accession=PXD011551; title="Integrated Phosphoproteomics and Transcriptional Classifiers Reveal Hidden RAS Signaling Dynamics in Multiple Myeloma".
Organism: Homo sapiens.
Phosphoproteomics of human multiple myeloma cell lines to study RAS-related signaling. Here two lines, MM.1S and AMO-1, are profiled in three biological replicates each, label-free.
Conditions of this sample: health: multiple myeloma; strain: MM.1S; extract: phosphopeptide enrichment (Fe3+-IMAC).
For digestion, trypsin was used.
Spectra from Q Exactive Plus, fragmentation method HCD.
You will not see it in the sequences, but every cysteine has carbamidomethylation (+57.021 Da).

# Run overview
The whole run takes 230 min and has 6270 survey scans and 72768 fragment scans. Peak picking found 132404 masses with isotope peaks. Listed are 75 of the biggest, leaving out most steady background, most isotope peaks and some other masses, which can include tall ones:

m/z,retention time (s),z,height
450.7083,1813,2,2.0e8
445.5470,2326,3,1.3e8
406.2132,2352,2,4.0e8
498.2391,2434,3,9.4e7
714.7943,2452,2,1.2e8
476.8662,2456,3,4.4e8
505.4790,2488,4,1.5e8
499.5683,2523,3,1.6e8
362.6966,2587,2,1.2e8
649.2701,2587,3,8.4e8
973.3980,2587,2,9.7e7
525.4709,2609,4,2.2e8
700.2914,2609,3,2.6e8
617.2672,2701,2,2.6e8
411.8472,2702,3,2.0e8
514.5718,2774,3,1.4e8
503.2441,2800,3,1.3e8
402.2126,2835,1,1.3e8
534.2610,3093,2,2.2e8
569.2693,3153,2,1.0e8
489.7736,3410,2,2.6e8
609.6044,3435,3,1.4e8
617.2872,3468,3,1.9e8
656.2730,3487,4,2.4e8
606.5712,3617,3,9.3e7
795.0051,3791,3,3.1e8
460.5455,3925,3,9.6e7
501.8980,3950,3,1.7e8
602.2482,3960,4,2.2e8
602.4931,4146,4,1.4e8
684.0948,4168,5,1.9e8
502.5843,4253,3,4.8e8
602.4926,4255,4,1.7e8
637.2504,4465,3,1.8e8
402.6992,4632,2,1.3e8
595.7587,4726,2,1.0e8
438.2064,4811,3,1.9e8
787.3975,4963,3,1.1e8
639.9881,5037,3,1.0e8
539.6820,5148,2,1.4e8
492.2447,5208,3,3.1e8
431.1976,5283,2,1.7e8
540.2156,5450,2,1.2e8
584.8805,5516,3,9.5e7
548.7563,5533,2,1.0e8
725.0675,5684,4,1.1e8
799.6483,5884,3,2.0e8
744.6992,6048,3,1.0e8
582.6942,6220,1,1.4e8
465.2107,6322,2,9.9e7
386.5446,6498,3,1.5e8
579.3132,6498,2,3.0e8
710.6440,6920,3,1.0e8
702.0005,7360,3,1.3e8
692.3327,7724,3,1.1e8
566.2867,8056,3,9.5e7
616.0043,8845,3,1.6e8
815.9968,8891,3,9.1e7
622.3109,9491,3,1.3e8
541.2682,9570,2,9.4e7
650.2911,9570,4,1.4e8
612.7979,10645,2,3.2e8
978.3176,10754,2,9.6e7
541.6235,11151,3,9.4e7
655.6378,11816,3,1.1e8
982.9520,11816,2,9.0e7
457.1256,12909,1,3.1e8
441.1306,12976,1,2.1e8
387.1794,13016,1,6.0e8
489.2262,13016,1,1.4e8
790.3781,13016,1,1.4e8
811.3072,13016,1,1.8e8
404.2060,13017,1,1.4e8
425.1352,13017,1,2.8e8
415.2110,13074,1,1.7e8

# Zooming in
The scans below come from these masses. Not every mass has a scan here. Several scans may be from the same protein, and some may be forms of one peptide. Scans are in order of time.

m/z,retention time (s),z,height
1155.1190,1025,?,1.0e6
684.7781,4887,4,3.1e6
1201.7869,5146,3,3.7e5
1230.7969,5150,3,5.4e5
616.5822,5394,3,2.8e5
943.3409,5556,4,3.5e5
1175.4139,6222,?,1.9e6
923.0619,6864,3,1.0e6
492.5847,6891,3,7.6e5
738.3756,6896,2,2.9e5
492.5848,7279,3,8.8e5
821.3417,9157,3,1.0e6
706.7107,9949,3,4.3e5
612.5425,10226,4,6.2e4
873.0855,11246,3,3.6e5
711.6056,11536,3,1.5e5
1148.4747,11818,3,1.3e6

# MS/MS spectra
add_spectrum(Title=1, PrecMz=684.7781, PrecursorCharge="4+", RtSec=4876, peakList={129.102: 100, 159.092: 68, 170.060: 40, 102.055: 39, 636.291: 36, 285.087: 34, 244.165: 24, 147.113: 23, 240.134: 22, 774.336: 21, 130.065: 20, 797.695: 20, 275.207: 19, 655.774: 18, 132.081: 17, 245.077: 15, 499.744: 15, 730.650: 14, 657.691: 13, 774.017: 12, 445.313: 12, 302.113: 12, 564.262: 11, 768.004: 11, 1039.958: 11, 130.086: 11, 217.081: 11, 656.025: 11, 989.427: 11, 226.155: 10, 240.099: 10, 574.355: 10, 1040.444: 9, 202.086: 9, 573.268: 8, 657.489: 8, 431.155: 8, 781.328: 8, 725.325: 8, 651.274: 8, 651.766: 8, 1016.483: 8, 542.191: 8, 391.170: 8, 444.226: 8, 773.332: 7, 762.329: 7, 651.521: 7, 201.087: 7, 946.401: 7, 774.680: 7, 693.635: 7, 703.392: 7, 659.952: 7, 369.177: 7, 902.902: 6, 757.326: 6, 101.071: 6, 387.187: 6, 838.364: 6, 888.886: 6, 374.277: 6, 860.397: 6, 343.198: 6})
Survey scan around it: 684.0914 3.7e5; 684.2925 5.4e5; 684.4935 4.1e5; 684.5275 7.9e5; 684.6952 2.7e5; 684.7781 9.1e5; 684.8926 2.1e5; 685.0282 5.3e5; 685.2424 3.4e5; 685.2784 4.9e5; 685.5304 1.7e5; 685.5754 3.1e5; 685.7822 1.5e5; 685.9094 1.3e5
Proposed sequence: unknown

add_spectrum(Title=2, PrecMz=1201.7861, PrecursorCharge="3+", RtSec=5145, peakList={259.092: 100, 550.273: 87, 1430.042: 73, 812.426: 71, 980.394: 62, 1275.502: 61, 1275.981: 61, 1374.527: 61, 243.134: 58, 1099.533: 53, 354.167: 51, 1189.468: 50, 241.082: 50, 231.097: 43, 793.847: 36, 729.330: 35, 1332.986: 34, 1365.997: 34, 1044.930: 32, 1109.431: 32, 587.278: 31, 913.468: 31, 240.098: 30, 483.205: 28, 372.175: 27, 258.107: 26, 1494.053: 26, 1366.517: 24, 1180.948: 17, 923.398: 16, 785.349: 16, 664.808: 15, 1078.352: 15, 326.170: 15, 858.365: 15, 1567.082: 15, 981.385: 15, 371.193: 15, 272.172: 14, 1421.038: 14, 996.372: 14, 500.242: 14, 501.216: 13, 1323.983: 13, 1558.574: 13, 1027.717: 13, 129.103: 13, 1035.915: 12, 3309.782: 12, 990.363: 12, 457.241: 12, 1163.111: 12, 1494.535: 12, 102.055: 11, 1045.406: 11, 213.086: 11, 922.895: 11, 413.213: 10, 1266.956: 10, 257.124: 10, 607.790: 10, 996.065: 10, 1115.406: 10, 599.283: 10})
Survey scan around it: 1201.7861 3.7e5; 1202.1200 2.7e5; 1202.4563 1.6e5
Proposed sequence: EELEQQT[+79.9663]DGDCEEDEEEENDGETPKSSHEK as its M+1 isotope, 0.98
Protein: Translocation protein SEC62 (SEC62, Q99442)
Ion assignments:
a1	102.06
y1-H2O	129.10
a2	231.10
EQ-H2O internal	240.10
b2-H2O	241.08
EL internal	243.13
QQ internal	257.12
EQ internal	258.11
b2	259.09
b3-H2O	354.17
LEQ internal	371.19
b3	372.18
y3	413.21
y8++	457.24
b4-H2O	483.21
y4	500.24
b4	501.22
y10++	550.27
y5	587.28
y11-NH3++	599.28
y11++	607.79
y12++	664.81
y13++	729.33
y14-NH3++	785.35
y14++	793.85
y7	812.43
y15++	858.37
y8	913.47
y16++	922.90
y16++ iso1	923.40
y17++	980.39
y18-H2O++	1035.92
y18++	1044.93
y10	1099.53
y19++	1109.43
y20-NH3++	1180.95
y20++	1189.47
y22-NH3++	1266.96
y22++	1275.50
y23-H2O++	1323.98
y23++	1332.99
y24-H3PO4++	1374.53
y27-H3PO4++	1567.08

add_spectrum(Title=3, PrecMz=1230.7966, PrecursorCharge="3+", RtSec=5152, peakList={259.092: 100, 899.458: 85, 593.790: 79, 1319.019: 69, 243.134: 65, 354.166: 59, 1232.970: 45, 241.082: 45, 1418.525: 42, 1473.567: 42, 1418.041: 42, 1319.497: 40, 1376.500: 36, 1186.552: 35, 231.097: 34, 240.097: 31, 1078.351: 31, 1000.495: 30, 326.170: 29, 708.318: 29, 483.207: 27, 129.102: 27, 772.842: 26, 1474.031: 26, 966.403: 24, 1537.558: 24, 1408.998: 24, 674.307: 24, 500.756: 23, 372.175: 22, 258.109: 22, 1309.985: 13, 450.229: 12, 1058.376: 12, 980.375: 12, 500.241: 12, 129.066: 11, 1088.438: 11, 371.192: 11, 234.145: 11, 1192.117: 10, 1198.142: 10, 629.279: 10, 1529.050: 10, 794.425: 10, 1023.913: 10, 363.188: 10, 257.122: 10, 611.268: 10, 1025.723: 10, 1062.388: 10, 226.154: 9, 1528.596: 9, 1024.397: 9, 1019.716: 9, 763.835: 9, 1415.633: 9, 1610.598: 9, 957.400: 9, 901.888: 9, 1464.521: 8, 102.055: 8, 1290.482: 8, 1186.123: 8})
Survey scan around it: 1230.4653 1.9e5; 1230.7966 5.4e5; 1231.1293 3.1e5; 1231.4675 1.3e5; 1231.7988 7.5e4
Proposed sequence: EELEQQT[+79.9663]DGDCEEDEEEENDGETPKSSHEKS as its M+1 isotope, 0.98
Protein: Translocation protein SEC62 (SEC62, Q99442)
Ion assignments:
a1	102.06
PK internal	226.15
a2	231.10
y2	234.15
EQ-H2O internal	240.10
b2-H2O	241.08
EL internal	243.13
QQ internal	257.12
EQ internal	258.11
b2	259.09
b3-H2O	354.17
y3	363.19
LEQ internal	371.19
b3	372.18
y8++	450.23
b4-H2O	483.21
y4	500.24
y9++	500.76
y11++	593.79
b5-H2O	611.27
b5	629.28
y6	674.31
y13++	708.32
y14-H2O++	763.84
y14++	772.84
y8	899.46
y16++	901.89
y17-H2O++	957.40
y17++	966.40
y9	1000.50
y18++	1023.91
y19++	1088.44
y11	1186.55
y21++	1232.97
y22++	1290.48
y23-H2O++	1309.99
y23++	1319.02
y24++	1376.50
y13	1415.63
y25-H3PO4++	1418.04
y28-H3PO4++	1610.60

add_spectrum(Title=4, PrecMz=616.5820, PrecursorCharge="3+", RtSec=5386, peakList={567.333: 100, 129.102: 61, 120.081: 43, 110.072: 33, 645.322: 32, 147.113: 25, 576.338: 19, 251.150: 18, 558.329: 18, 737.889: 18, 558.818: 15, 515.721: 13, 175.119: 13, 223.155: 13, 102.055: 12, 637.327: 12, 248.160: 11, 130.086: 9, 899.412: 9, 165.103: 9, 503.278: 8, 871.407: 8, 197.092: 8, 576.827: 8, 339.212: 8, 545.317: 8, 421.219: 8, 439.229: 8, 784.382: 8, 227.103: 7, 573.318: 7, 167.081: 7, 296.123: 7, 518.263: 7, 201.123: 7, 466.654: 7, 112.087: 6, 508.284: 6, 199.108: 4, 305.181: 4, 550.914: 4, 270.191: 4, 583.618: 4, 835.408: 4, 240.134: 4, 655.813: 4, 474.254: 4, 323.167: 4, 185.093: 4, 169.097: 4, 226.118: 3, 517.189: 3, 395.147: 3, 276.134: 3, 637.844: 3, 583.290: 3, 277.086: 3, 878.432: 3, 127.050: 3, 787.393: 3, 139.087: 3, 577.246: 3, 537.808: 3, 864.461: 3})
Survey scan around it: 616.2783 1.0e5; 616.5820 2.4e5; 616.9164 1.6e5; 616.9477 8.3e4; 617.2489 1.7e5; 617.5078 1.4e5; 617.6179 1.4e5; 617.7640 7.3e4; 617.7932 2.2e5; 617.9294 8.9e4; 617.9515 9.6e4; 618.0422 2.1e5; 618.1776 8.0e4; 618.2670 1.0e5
Proposed sequence: SQHSS[+79.9663]GNGNDFEM[+15.9949]ITK, 0.35; SQHS[+79.9663]SGNGNDFEM[+15.9949]ITK, 0.30; S[+79.9663]QHSSGNGNDFEM[+15.9949]ITK, 0.25
Protein: Translocation protein SEC62 (SEC62, Q99442)
Ion assignments under the best match:
imm(E)	102.06
imm(H)	110.07
imm(F)	120.08
y1-H2O	129.10
y1-NH3	130.09
y1	147.11
y2	248.16
b9-NH3++	466.65
y4	508.28
y5	637.33
y6	784.38
y7	899.41

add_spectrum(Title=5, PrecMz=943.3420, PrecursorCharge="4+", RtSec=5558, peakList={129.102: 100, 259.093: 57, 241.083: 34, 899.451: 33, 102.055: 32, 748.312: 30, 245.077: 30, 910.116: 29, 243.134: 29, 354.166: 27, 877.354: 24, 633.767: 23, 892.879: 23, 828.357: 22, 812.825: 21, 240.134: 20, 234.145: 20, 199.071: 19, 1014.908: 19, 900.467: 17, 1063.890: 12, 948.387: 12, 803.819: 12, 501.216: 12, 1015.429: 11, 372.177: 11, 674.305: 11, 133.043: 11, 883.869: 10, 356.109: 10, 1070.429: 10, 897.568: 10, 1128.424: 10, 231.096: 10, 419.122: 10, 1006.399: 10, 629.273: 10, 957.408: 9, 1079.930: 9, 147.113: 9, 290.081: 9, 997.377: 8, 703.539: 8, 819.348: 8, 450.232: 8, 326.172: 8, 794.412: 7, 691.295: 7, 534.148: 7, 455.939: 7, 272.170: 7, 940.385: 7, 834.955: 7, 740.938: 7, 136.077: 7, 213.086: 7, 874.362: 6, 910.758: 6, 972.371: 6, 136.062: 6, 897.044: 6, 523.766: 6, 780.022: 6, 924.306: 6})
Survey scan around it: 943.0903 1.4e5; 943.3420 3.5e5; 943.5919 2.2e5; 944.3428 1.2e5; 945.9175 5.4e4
Proposed sequence: EELEQQT[+79.9663]DGDCEEDEEEENDGET[+79.9663]PKSSHEKS as its M+1 isotope, 0.98
Protein: Translocation protein SEC62 (SEC62, Q99442)
Ion assignments:
a1	102.06
imm(C(cam))	133.04
a2	231.10
y2	234.15
b2-H2O	241.08
EL internal	243.13
ED internal	245.08
b2	259.09
CE internal	290.08
b3-H2O	354.17
b3	372.18
CEE internal	419.12
y8++	450.23
b4	501.22
DCEE internal	534.15
b5	629.27
y11++	633.77
y6	674.31
y12++	691.30
y13++	748.31
y14-H2O++	803.82
y14++	812.83
y15-H3PO4++	828.36
y15++	877.35
y16-H3PO4++	892.88
y8	899.45
y17-H3PO4++	957.41
y17-H2O++	997.38
y17++	1006.40
y18-H3PO4++	1014.91
y18++	1063.89
y19++	1128.42

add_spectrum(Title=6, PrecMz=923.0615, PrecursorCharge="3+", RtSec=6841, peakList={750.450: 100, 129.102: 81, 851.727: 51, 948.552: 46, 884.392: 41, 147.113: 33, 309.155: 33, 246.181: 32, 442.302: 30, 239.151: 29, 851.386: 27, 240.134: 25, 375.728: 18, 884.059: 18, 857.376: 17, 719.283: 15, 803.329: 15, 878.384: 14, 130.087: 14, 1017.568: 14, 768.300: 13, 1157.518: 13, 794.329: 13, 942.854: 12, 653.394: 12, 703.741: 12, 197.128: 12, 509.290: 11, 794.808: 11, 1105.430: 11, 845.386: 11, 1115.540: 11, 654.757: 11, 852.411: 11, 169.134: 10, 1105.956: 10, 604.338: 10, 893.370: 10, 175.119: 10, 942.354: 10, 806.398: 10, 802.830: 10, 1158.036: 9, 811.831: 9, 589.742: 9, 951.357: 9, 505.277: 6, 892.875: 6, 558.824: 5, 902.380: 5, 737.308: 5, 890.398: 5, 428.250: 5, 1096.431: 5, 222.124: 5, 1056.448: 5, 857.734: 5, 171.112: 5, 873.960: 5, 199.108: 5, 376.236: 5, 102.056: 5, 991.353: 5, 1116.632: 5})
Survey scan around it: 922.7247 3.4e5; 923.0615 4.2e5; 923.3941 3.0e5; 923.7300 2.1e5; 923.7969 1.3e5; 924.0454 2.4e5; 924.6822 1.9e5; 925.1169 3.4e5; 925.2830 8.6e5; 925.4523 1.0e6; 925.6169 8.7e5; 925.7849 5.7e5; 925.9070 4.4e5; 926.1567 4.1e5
Proposed sequence: QKS[+79.9663]NSQSDSHDEEVS[+79.9663]PTPPNPVVK as its M+1 isotope, 0.35; QKSNS[+79.9663]QSDSHDEEVS[+79.9663]PTPPNPVVK as its M+1 isotope, 0.30; QKSNSQS[+79.9663]DSHDEEVS[+79.9663]PTPPNPVVK as its M+1 isotope, 0.15; QKSNSQSDS[+79.9663]HDEEVS[+79.9663]PTPPNPVVK as its M+1 isotope, 0.10
Protein: cAMP-dependent protein kinase type I-beta regulatory subunit (PRKAR1B, P31321)
Ion assignments under the best match:
imm(E)	102.06
y1-H2O	129.10
y1-NH3	130.09
y1	147.11
PV-CO internal	169.13
PT-CO internal	171.11
PV internal	197.13
PT internal	199.11
b2-H2O	239.15
b2-NH3	240.13
y2	246.18
PPN internal	309.16
y7++	375.73
y4	442.30
PPNPV internal	505.28
y10-H3PO4++	509.29
y11-H3PO4++	558.82
y6	653.39
b12-NH3++	703.74
y7	750.45
b8-H3PO4	857.38
y9	948.55
y10-H3PO4	1017.57
y10	1115.54
y11-H3PO4	1116.63

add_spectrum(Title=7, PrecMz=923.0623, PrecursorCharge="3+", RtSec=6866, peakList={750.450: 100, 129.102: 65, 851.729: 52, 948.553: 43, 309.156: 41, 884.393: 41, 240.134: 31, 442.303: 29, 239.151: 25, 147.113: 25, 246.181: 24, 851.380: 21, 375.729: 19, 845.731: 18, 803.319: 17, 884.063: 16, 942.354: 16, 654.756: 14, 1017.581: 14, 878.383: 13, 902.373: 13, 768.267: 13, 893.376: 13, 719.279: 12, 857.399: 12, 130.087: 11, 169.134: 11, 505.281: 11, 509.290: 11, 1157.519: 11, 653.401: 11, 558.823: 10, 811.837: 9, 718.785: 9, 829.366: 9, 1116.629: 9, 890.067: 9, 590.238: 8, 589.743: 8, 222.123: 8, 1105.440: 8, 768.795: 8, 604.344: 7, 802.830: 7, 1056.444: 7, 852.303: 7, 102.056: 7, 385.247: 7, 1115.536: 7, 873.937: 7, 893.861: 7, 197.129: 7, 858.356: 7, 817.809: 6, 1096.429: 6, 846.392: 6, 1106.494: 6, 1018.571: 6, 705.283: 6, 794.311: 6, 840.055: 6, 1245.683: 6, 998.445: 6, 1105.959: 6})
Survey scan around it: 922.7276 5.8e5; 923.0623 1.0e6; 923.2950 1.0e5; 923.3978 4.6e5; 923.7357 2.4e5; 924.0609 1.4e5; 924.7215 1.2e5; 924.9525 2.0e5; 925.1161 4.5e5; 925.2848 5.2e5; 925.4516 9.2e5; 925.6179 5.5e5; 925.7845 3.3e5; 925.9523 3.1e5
Proposed sequence: QKSNSQSDS[+79.9663]HDEEVS[+79.9663]PTPPNPVVK as its M+1 isotope, 0.65; QKSNSQS[+79.9663]DSHDEEVS[+79.9663]PTPPNPVVK as its M+1 isotope, 0.10; QKS[+79.9663]NSQSDSHDEEVS[+79.9663]PTPPNPVVK as its M+1 isotope, 0.05
Protein: cAMP-dependent protein kinase type I-beta regulatory subunit (PRKAR1B, P31321)
Ion assignments under the best match:
imm(E)	102.06
y1-H2O	129.10
y1-NH3	130.09
y1	147.11
PV-CO internal	169.13
PV internal	197.13
b2-H2O	239.15
b2-NH3	240.13
y2	246.18
PPN internal	309.16
y7++	375.73
y4	442.30
PPNPV internal	505.28
y10-H3PO4++	509.29
y11-H3PO4++	558.82
PPNPVV internal	604.34
y6	653.40
y7	750.45
b13-NH3++	768.27
b14-NH3++	817.81
b8-NH3	858.36
p-H3PO4+++	890.07
y9	948.55
y18-H3PO4++	998.45
y10-H3PO4	1017.58
y12-H3PO4	1245.68

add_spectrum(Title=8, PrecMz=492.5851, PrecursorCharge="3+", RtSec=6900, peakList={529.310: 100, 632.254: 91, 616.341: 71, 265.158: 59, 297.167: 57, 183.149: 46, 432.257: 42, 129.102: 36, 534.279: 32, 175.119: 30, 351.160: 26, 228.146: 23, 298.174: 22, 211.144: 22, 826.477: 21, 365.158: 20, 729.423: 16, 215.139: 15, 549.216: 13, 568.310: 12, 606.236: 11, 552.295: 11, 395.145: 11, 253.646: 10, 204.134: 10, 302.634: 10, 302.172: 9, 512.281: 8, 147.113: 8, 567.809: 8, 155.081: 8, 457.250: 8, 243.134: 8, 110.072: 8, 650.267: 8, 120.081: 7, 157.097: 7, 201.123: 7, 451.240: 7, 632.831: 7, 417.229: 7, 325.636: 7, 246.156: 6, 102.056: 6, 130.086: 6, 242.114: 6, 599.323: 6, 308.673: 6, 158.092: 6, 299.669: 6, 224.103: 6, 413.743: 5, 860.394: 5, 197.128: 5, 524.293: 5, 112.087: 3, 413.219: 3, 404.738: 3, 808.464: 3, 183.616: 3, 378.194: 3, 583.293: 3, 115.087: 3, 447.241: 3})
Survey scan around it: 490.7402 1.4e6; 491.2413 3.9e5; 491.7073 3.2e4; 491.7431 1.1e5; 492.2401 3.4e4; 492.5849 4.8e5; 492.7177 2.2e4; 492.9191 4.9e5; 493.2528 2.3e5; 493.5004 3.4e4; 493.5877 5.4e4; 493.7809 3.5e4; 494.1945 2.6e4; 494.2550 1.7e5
Proposed sequence: RAS[+79.9663]PGTPLSPGSLR, 0.99
Protein: Solute carrier organic anion transporter family member 4A1 (SLCO4A1, Q96BD0)
Ion assignments:
imm(R-NH3)	112.09
PG internal	155.08
y1-NH3	158.09
y1	175.12
PL-CO internal	183.15
LS internal	201.12
PL internal	211.14
SPG-H2O internal	224.10
b2	228.15
SPG internal	242.11
y5++	265.16
b3-H3PO4	297.17
PLS internal	298.17
y6-H2O++	299.67
y6++	308.67
b6++	325.64
b7-H2O++	365.16
b3	395.15
y8-H2O++	404.74
y8++	413.74
y4	432.26
b5-H3PO4	451.24
y5-NH3	512.28
y5	529.31
b5	549.22
b6-H3PO4	552.30
y6	616.34
b6-H2O	632.25
b6	650.27
y7	729.42
y8-H2O	808.46
y8	826.48
b8	860.39

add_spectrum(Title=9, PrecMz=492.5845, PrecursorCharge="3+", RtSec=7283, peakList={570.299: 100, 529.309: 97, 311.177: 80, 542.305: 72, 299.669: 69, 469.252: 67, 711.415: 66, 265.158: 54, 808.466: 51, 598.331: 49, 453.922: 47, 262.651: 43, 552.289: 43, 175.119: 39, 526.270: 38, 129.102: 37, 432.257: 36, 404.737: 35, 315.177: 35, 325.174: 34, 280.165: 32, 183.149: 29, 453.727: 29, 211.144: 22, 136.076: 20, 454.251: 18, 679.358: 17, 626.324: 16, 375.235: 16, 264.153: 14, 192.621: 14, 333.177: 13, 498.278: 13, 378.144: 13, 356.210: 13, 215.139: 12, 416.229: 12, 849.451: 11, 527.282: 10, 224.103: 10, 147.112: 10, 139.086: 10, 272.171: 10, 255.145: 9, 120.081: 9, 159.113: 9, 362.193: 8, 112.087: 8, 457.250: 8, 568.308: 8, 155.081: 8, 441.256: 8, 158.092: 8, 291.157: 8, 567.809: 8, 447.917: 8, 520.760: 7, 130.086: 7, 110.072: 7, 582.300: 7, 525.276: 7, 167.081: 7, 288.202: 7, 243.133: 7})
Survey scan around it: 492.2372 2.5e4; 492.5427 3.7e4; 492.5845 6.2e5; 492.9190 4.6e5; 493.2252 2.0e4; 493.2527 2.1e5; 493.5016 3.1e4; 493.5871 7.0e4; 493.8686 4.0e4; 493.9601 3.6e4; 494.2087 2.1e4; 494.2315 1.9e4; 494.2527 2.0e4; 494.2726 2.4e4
Same precursor as scan 8, but 6 min later. A modification may sit on another residue here, which would move the fragments between the two sites. Recurring here: scan 8's y1, y4, y5 and y5++.
Proposed sequence: RASPGTPLS[+79.9663]PGSLR, 0.99
Protein: Solute carrier organic anion transporter family member 4A1 (SLCO4A1, Q96BD0)
Ion assignments:
imm(R-NH3)	112.09
PG internal	155.08
b3++	158.09
y1	175.12
PL-CO internal	183.15
PL internal	211.14
y5++	265.16
y2	288.20
y6-H3PO4++	299.67
b3	315.18
b7-H2O++	325.17
y7-H3PO4++	356.21
y3	375.24
PLS[+79.9663] internal	378.14
y8-H3PO4++	404.74
y4	432.26
a5	441.26
y8++	453.73
b5	469.25
y5	529.31
a6	542.31
b6-H2O	552.29
b6	570.30
y6-H3PO4	598.33
y7-H3PO4	711.42
y8-H3PO4	808.47
b9-H3PO4	849.45

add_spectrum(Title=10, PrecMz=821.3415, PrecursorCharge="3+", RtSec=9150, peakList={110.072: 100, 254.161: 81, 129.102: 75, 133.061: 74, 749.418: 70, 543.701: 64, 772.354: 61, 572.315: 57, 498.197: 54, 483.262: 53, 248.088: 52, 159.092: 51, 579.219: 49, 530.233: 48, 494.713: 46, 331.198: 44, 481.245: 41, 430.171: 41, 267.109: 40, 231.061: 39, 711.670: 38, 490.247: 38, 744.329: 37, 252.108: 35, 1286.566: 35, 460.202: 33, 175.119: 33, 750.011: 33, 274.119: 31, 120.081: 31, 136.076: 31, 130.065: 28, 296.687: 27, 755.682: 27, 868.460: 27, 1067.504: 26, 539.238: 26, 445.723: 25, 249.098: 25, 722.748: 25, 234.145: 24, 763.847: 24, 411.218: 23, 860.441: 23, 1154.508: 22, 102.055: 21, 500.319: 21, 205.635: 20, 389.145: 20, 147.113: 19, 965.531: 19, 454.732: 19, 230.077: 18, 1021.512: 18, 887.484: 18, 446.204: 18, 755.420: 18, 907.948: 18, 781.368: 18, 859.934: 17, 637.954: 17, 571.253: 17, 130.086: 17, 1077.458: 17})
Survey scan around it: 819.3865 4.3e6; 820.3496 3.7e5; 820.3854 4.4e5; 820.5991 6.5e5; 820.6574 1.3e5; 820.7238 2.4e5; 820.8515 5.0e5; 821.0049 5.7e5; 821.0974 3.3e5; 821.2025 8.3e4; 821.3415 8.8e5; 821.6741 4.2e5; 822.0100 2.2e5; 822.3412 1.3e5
Proposed sequence: RPRLS[+79.9663]S[+79.9663]CSAPTETHSLSWDN as its M+1 isotope, 0.70; RPRLS[+79.9663]SCS[+79.9663]APTETHSLSWDN as its M+1 isotope, 0.15
Protein: C-C chemokine receptor type 10 (CCR10, P46092)
Ion assignments under the best match:
imm(E)	102.06
imm(H)	110.07
y1	133.06
imm(W)	159.09
b3++	205.64
y2-H2O	230.08
y2-NH3	231.06
y2	248.09
b2	254.16
b5-H3PO4++	296.69
SWD internal	389.15
b7-H3PO4++	460.20
b9-H3PO4++	539.24
b8-H2O++	543.70
b9-H2O++	579.22
b9-H3PO4	1077.46
y11	1286.57

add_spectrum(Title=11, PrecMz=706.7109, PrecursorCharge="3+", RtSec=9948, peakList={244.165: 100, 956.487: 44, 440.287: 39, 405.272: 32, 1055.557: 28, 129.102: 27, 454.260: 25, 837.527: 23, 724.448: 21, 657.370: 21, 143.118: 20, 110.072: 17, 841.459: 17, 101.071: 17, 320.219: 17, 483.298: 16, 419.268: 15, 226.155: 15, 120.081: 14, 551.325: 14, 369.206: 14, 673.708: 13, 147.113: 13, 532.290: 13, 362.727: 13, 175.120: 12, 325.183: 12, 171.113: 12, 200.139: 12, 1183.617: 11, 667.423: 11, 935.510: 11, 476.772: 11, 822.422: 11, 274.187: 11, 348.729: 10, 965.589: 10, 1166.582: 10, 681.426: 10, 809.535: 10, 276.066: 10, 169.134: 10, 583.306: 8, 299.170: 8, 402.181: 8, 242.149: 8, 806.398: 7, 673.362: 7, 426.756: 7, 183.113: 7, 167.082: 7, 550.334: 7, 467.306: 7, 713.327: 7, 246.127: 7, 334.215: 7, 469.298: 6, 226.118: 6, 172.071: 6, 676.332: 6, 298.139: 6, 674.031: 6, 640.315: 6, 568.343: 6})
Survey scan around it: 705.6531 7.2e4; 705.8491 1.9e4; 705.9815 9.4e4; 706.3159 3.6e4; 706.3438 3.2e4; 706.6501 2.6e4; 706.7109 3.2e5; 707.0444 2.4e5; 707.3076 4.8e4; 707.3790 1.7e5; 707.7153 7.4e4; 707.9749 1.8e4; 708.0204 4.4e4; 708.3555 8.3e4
Proposed sequence: RKLS[+79.9663]SIGIQVDCIQPVPK, 0.55; RKLSS[+79.9663]IGIQVDCIQPVPK, 0.40
Protein: Disks large-associated protein 4 (DLGAP4, Q9Y2H0)
Ion assignments under the best match:
imm(Q)	101.07
y1-H2O	129.10
IG-CO internal	143.12
y1	147.11
IG internal	171.11
QP internal	226.12
y2-H2O	226.16
IQ internal	242.15
y2	244.17
DC internal	276.07
GIQ internal	299.17
b6-H3PO4++	334.22
b7-H3PO4++	362.73
CIQ internal	402.18
b8-H3PO4++	419.27
y4	440.29
b4-H3PO4	467.31
b9-H3PO4++	483.30
b9++	532.29
y5-NH3	551.33
y5	568.34
y10-H2O++	583.31
b6-H3PO4	667.42
y6	681.43
b7-H3PO4	724.45
b7	822.42
b8-H3PO4	837.53
y7	841.46
b8	935.51
y8	956.49
b9-H3PO4	965.59
y9	1055.56
y10-NH3	1166.58
y10	1183.62

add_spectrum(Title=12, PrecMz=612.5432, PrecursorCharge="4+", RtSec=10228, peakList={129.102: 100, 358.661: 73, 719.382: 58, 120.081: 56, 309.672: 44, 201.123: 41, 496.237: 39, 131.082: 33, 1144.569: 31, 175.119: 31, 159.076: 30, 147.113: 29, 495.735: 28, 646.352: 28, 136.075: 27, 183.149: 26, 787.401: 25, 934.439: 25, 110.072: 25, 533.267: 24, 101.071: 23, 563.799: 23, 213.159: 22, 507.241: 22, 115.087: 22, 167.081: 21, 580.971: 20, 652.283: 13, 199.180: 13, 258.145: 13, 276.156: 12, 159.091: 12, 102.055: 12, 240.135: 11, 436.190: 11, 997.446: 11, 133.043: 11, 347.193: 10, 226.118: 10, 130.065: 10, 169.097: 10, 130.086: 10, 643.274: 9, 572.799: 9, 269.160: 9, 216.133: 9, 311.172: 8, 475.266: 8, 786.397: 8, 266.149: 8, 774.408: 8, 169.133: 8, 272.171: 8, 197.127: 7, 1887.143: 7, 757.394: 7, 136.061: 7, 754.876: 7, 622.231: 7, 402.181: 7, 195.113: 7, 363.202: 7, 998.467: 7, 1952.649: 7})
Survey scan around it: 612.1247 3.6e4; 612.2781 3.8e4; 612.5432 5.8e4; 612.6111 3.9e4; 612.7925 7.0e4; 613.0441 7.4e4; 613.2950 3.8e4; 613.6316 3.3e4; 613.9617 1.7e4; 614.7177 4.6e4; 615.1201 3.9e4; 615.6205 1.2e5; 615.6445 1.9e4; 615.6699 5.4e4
Proposed sequence: SAAHS[+79.9663]PLDTSKQPLCQLWAEK, 0.85; SAAHSPLDTS[+79.9663]KQPLCQLWAEK, 0.05; SAAHSPLDT[+79.9663]SKQPLCQLWAEK, 0.05
Protein: Solute carrier organic anion transporter family member 4A1 (SLCO4A1, Q96BD0)
Ion assignments under the best match:
imm(Q)	101.07
imm(E)	102.06
imm(H)	110.07
y1-H2O	129.10
y2-NH3++	130.07
y1-NH3	130.09
a2	131.08
imm(C(cam))	133.04
y1	147.11
b2	159.08
imm(W)	159.09
y2-H2O	258.15
y2	276.16
y3	347.19
LCQ internal	402.18
b5-H3PO4	436.19
y4	533.27
y9-H2O++	563.80
y9++	572.80
b12-H2O++	643.27
y5	646.35
b12++	652.28
y6-NH3	757.39
y6	774.41
y13-NH3++	786.40
y7	934.44
y9	1144.57

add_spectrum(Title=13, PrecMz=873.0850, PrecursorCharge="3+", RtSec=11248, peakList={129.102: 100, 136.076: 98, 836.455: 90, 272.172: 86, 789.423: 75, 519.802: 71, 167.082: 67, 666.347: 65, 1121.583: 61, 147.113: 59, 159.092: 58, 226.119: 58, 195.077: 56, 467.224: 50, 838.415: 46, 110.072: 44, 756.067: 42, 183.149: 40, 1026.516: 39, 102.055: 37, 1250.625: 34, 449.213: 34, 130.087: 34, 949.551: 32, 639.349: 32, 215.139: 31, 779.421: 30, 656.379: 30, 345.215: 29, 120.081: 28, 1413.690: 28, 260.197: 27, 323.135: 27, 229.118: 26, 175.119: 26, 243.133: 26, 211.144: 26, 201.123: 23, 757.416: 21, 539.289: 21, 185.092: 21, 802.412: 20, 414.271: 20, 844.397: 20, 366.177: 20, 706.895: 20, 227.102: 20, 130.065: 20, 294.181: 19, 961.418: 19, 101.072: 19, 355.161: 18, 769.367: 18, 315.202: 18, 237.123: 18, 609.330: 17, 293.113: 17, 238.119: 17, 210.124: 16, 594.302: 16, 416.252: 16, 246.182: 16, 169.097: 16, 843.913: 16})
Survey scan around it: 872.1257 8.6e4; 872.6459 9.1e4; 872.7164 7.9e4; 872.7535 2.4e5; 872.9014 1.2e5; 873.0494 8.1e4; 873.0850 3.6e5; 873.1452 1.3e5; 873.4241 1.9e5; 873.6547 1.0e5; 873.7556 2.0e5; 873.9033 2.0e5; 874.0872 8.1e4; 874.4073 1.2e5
Proposed sequence: AS[+79.9663]PQTPGKENIYEGDLGLGGYELK as its M+1 isotope, 0.85; ASPQT[+79.9663]PGKENIYEGDLGLGGYELK as its M+1 isotope, 0.10
Protein: Sodium/hydrogen exchanger 9 (SLC9A9, Q8IVB4)
Ion assignments under the best match:
imm(Q)	101.07
imm(E)	102.06
y1-H2O	129.10
y1-NH3	130.09
imm(Y)	136.08
y1	147.11
b3-H3PO4	238.12
y2	260.20
b4-H3PO4	366.18
b5-H3PO4	467.22
y5	609.33
PGKENI internal	639.35
y6	666.35
y7	779.42
y8	836.46
y19++	1026.52
y11	1121.58
y12	1250.63
y13	1413.69

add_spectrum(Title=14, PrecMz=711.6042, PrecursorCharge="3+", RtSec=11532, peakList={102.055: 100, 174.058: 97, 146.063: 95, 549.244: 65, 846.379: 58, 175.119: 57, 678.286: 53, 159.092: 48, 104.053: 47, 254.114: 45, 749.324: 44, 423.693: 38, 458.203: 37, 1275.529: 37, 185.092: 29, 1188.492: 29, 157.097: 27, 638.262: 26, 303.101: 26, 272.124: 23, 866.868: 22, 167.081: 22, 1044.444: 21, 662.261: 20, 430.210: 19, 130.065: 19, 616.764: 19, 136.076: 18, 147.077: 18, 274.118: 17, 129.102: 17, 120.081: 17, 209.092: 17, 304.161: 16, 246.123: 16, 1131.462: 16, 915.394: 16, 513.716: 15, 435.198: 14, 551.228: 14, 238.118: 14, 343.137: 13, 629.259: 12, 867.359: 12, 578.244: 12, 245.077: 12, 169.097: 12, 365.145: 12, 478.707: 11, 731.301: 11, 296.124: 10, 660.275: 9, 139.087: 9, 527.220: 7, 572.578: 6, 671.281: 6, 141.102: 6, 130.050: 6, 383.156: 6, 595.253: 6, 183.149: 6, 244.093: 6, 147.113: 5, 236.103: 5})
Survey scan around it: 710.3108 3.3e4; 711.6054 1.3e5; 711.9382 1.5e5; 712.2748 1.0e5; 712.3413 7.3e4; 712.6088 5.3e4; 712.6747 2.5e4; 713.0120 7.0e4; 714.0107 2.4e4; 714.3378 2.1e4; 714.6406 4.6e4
Proposed sequence: [+42.0106]-MEPSSWSGSES[+79.9663]PAENMER, 0.98
Protein: Transcriptional enhancer factor TEF-1 (TEAD1, P28347)
Ion assignments:
imm(E)	102.06
imm(M)	104.05
PA-CO internal	141.10
a1	146.06
PS-CO internal	157.10
imm(W)	159.09
PS-H2O internal	167.08
PA internal	169.10
b1	174.06
y1	175.12
PS internal	185.09
EN internal	244.09
SW-CO internal	246.12
PSS-H2O internal	254.11
PSS internal	272.12
SW internal	274.12
b2	303.10
y2	304.16
y7++	423.69
y3	435.20
y8-H3PO4++	458.20
y4	549.24
y12-H3PO4++	638.26
y5-H2O	660.28
y5	678.29
y6	749.32
y7	846.38
y16-H3PO4++	866.87
y8-H3PO4	915.39
y9-H3PO4	1044.44
y10-H3PO4	1131.46
y11-H3PO4	1188.49
y12-H3PO4	1275.53

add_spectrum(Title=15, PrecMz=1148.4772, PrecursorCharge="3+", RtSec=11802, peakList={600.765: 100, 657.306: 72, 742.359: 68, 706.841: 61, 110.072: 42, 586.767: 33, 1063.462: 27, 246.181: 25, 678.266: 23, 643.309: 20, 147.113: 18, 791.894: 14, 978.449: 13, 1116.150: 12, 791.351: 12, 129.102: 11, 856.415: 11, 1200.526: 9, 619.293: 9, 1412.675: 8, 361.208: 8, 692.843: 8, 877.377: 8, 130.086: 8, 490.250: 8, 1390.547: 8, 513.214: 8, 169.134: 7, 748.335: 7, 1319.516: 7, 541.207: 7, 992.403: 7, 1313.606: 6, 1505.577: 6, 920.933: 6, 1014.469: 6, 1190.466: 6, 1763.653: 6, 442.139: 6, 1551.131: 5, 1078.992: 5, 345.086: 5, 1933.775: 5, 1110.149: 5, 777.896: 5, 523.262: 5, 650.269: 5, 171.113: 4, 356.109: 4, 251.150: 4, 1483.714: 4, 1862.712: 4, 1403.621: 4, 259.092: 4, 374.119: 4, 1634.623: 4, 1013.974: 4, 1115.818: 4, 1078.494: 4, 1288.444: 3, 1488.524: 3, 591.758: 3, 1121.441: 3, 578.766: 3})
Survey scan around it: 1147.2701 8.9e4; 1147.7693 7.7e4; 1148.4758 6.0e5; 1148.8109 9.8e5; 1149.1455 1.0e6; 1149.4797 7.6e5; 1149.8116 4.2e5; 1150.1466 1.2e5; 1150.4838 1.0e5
Proposed sequence: unknown

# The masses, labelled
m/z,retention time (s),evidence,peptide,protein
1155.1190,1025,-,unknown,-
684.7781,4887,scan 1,unknown,-
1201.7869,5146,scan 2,EELEQQT[+79.9663]DGDCEEDEEEENDGETPKSSHEK as its M+1 isotope,SEC62
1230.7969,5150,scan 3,EELEQQT[+79.9663]DGDCEEDEEEENDGETPKSSHEKS as its M+1 isotope,SEC62
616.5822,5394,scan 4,SQHSS[+79.9663]GNGNDFEM[+15.9949]ITK (site uncertain),SEC62
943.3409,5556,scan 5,EELEQQT[+79.9663]DGDCEEDEEEENDGET[+79.9663]PKSSHEKS as its M+1 isotope,SEC62
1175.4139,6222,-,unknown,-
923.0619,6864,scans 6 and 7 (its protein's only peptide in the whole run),QKSNSQSDS[+79.9663]HDEEVS[+79.9663]PTPPNPVVK as its M+1 isotope (site uncertain),PRKAR1B (rests on one peptide)
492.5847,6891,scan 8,RAS[+79.9663]PGTPLSPGSLR,SLCO4A1
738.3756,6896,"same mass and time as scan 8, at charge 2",RAS[+79.9663]PGTPLSPGSLR,SLCO4A1
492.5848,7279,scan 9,RASPGTPLS[+79.9663]PGSLR,SLCO4A1
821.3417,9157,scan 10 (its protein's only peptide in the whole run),RPRLS[+79.9663]S[+79.9663]CSAPTETHSLSWDN as its M+1 isotope (site uncertain),CCR10 (rests on one peptide)
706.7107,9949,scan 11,RKLS[+79.9663]SIGIQVDCIQPVPK (site uncertain),DLGAP4
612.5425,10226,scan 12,SAAHS[+79.9663]PLDTSKQPLCQLWAEK (site uncertain),SLCO4A1
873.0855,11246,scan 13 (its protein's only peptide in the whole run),AS[+79.9663]PQTPGKENIYEGDLGLGGYELK as its M+1 isotope (site uncertain),SLC9A9 (rests on one peptide)
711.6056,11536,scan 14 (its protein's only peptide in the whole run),[+42.0106]-MEPSSWSGSES[+79.9663]PAENMER,TEAD1 (rests on one peptide)
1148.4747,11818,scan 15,unknown,-

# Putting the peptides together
- Scans 2, 3, 4 and 5: 3 peptides of Translocation protein SEC62 (SEC62, Q99442). These scans cover residues 353-399 of its 399 residues.
- Scans 8, 9 and 12: 2 peptides of Solute carrier organic anion transporter family member 4A1 (SLCO4A1, Q96BD0). These scans cover residues 32-66 of its 722 residues.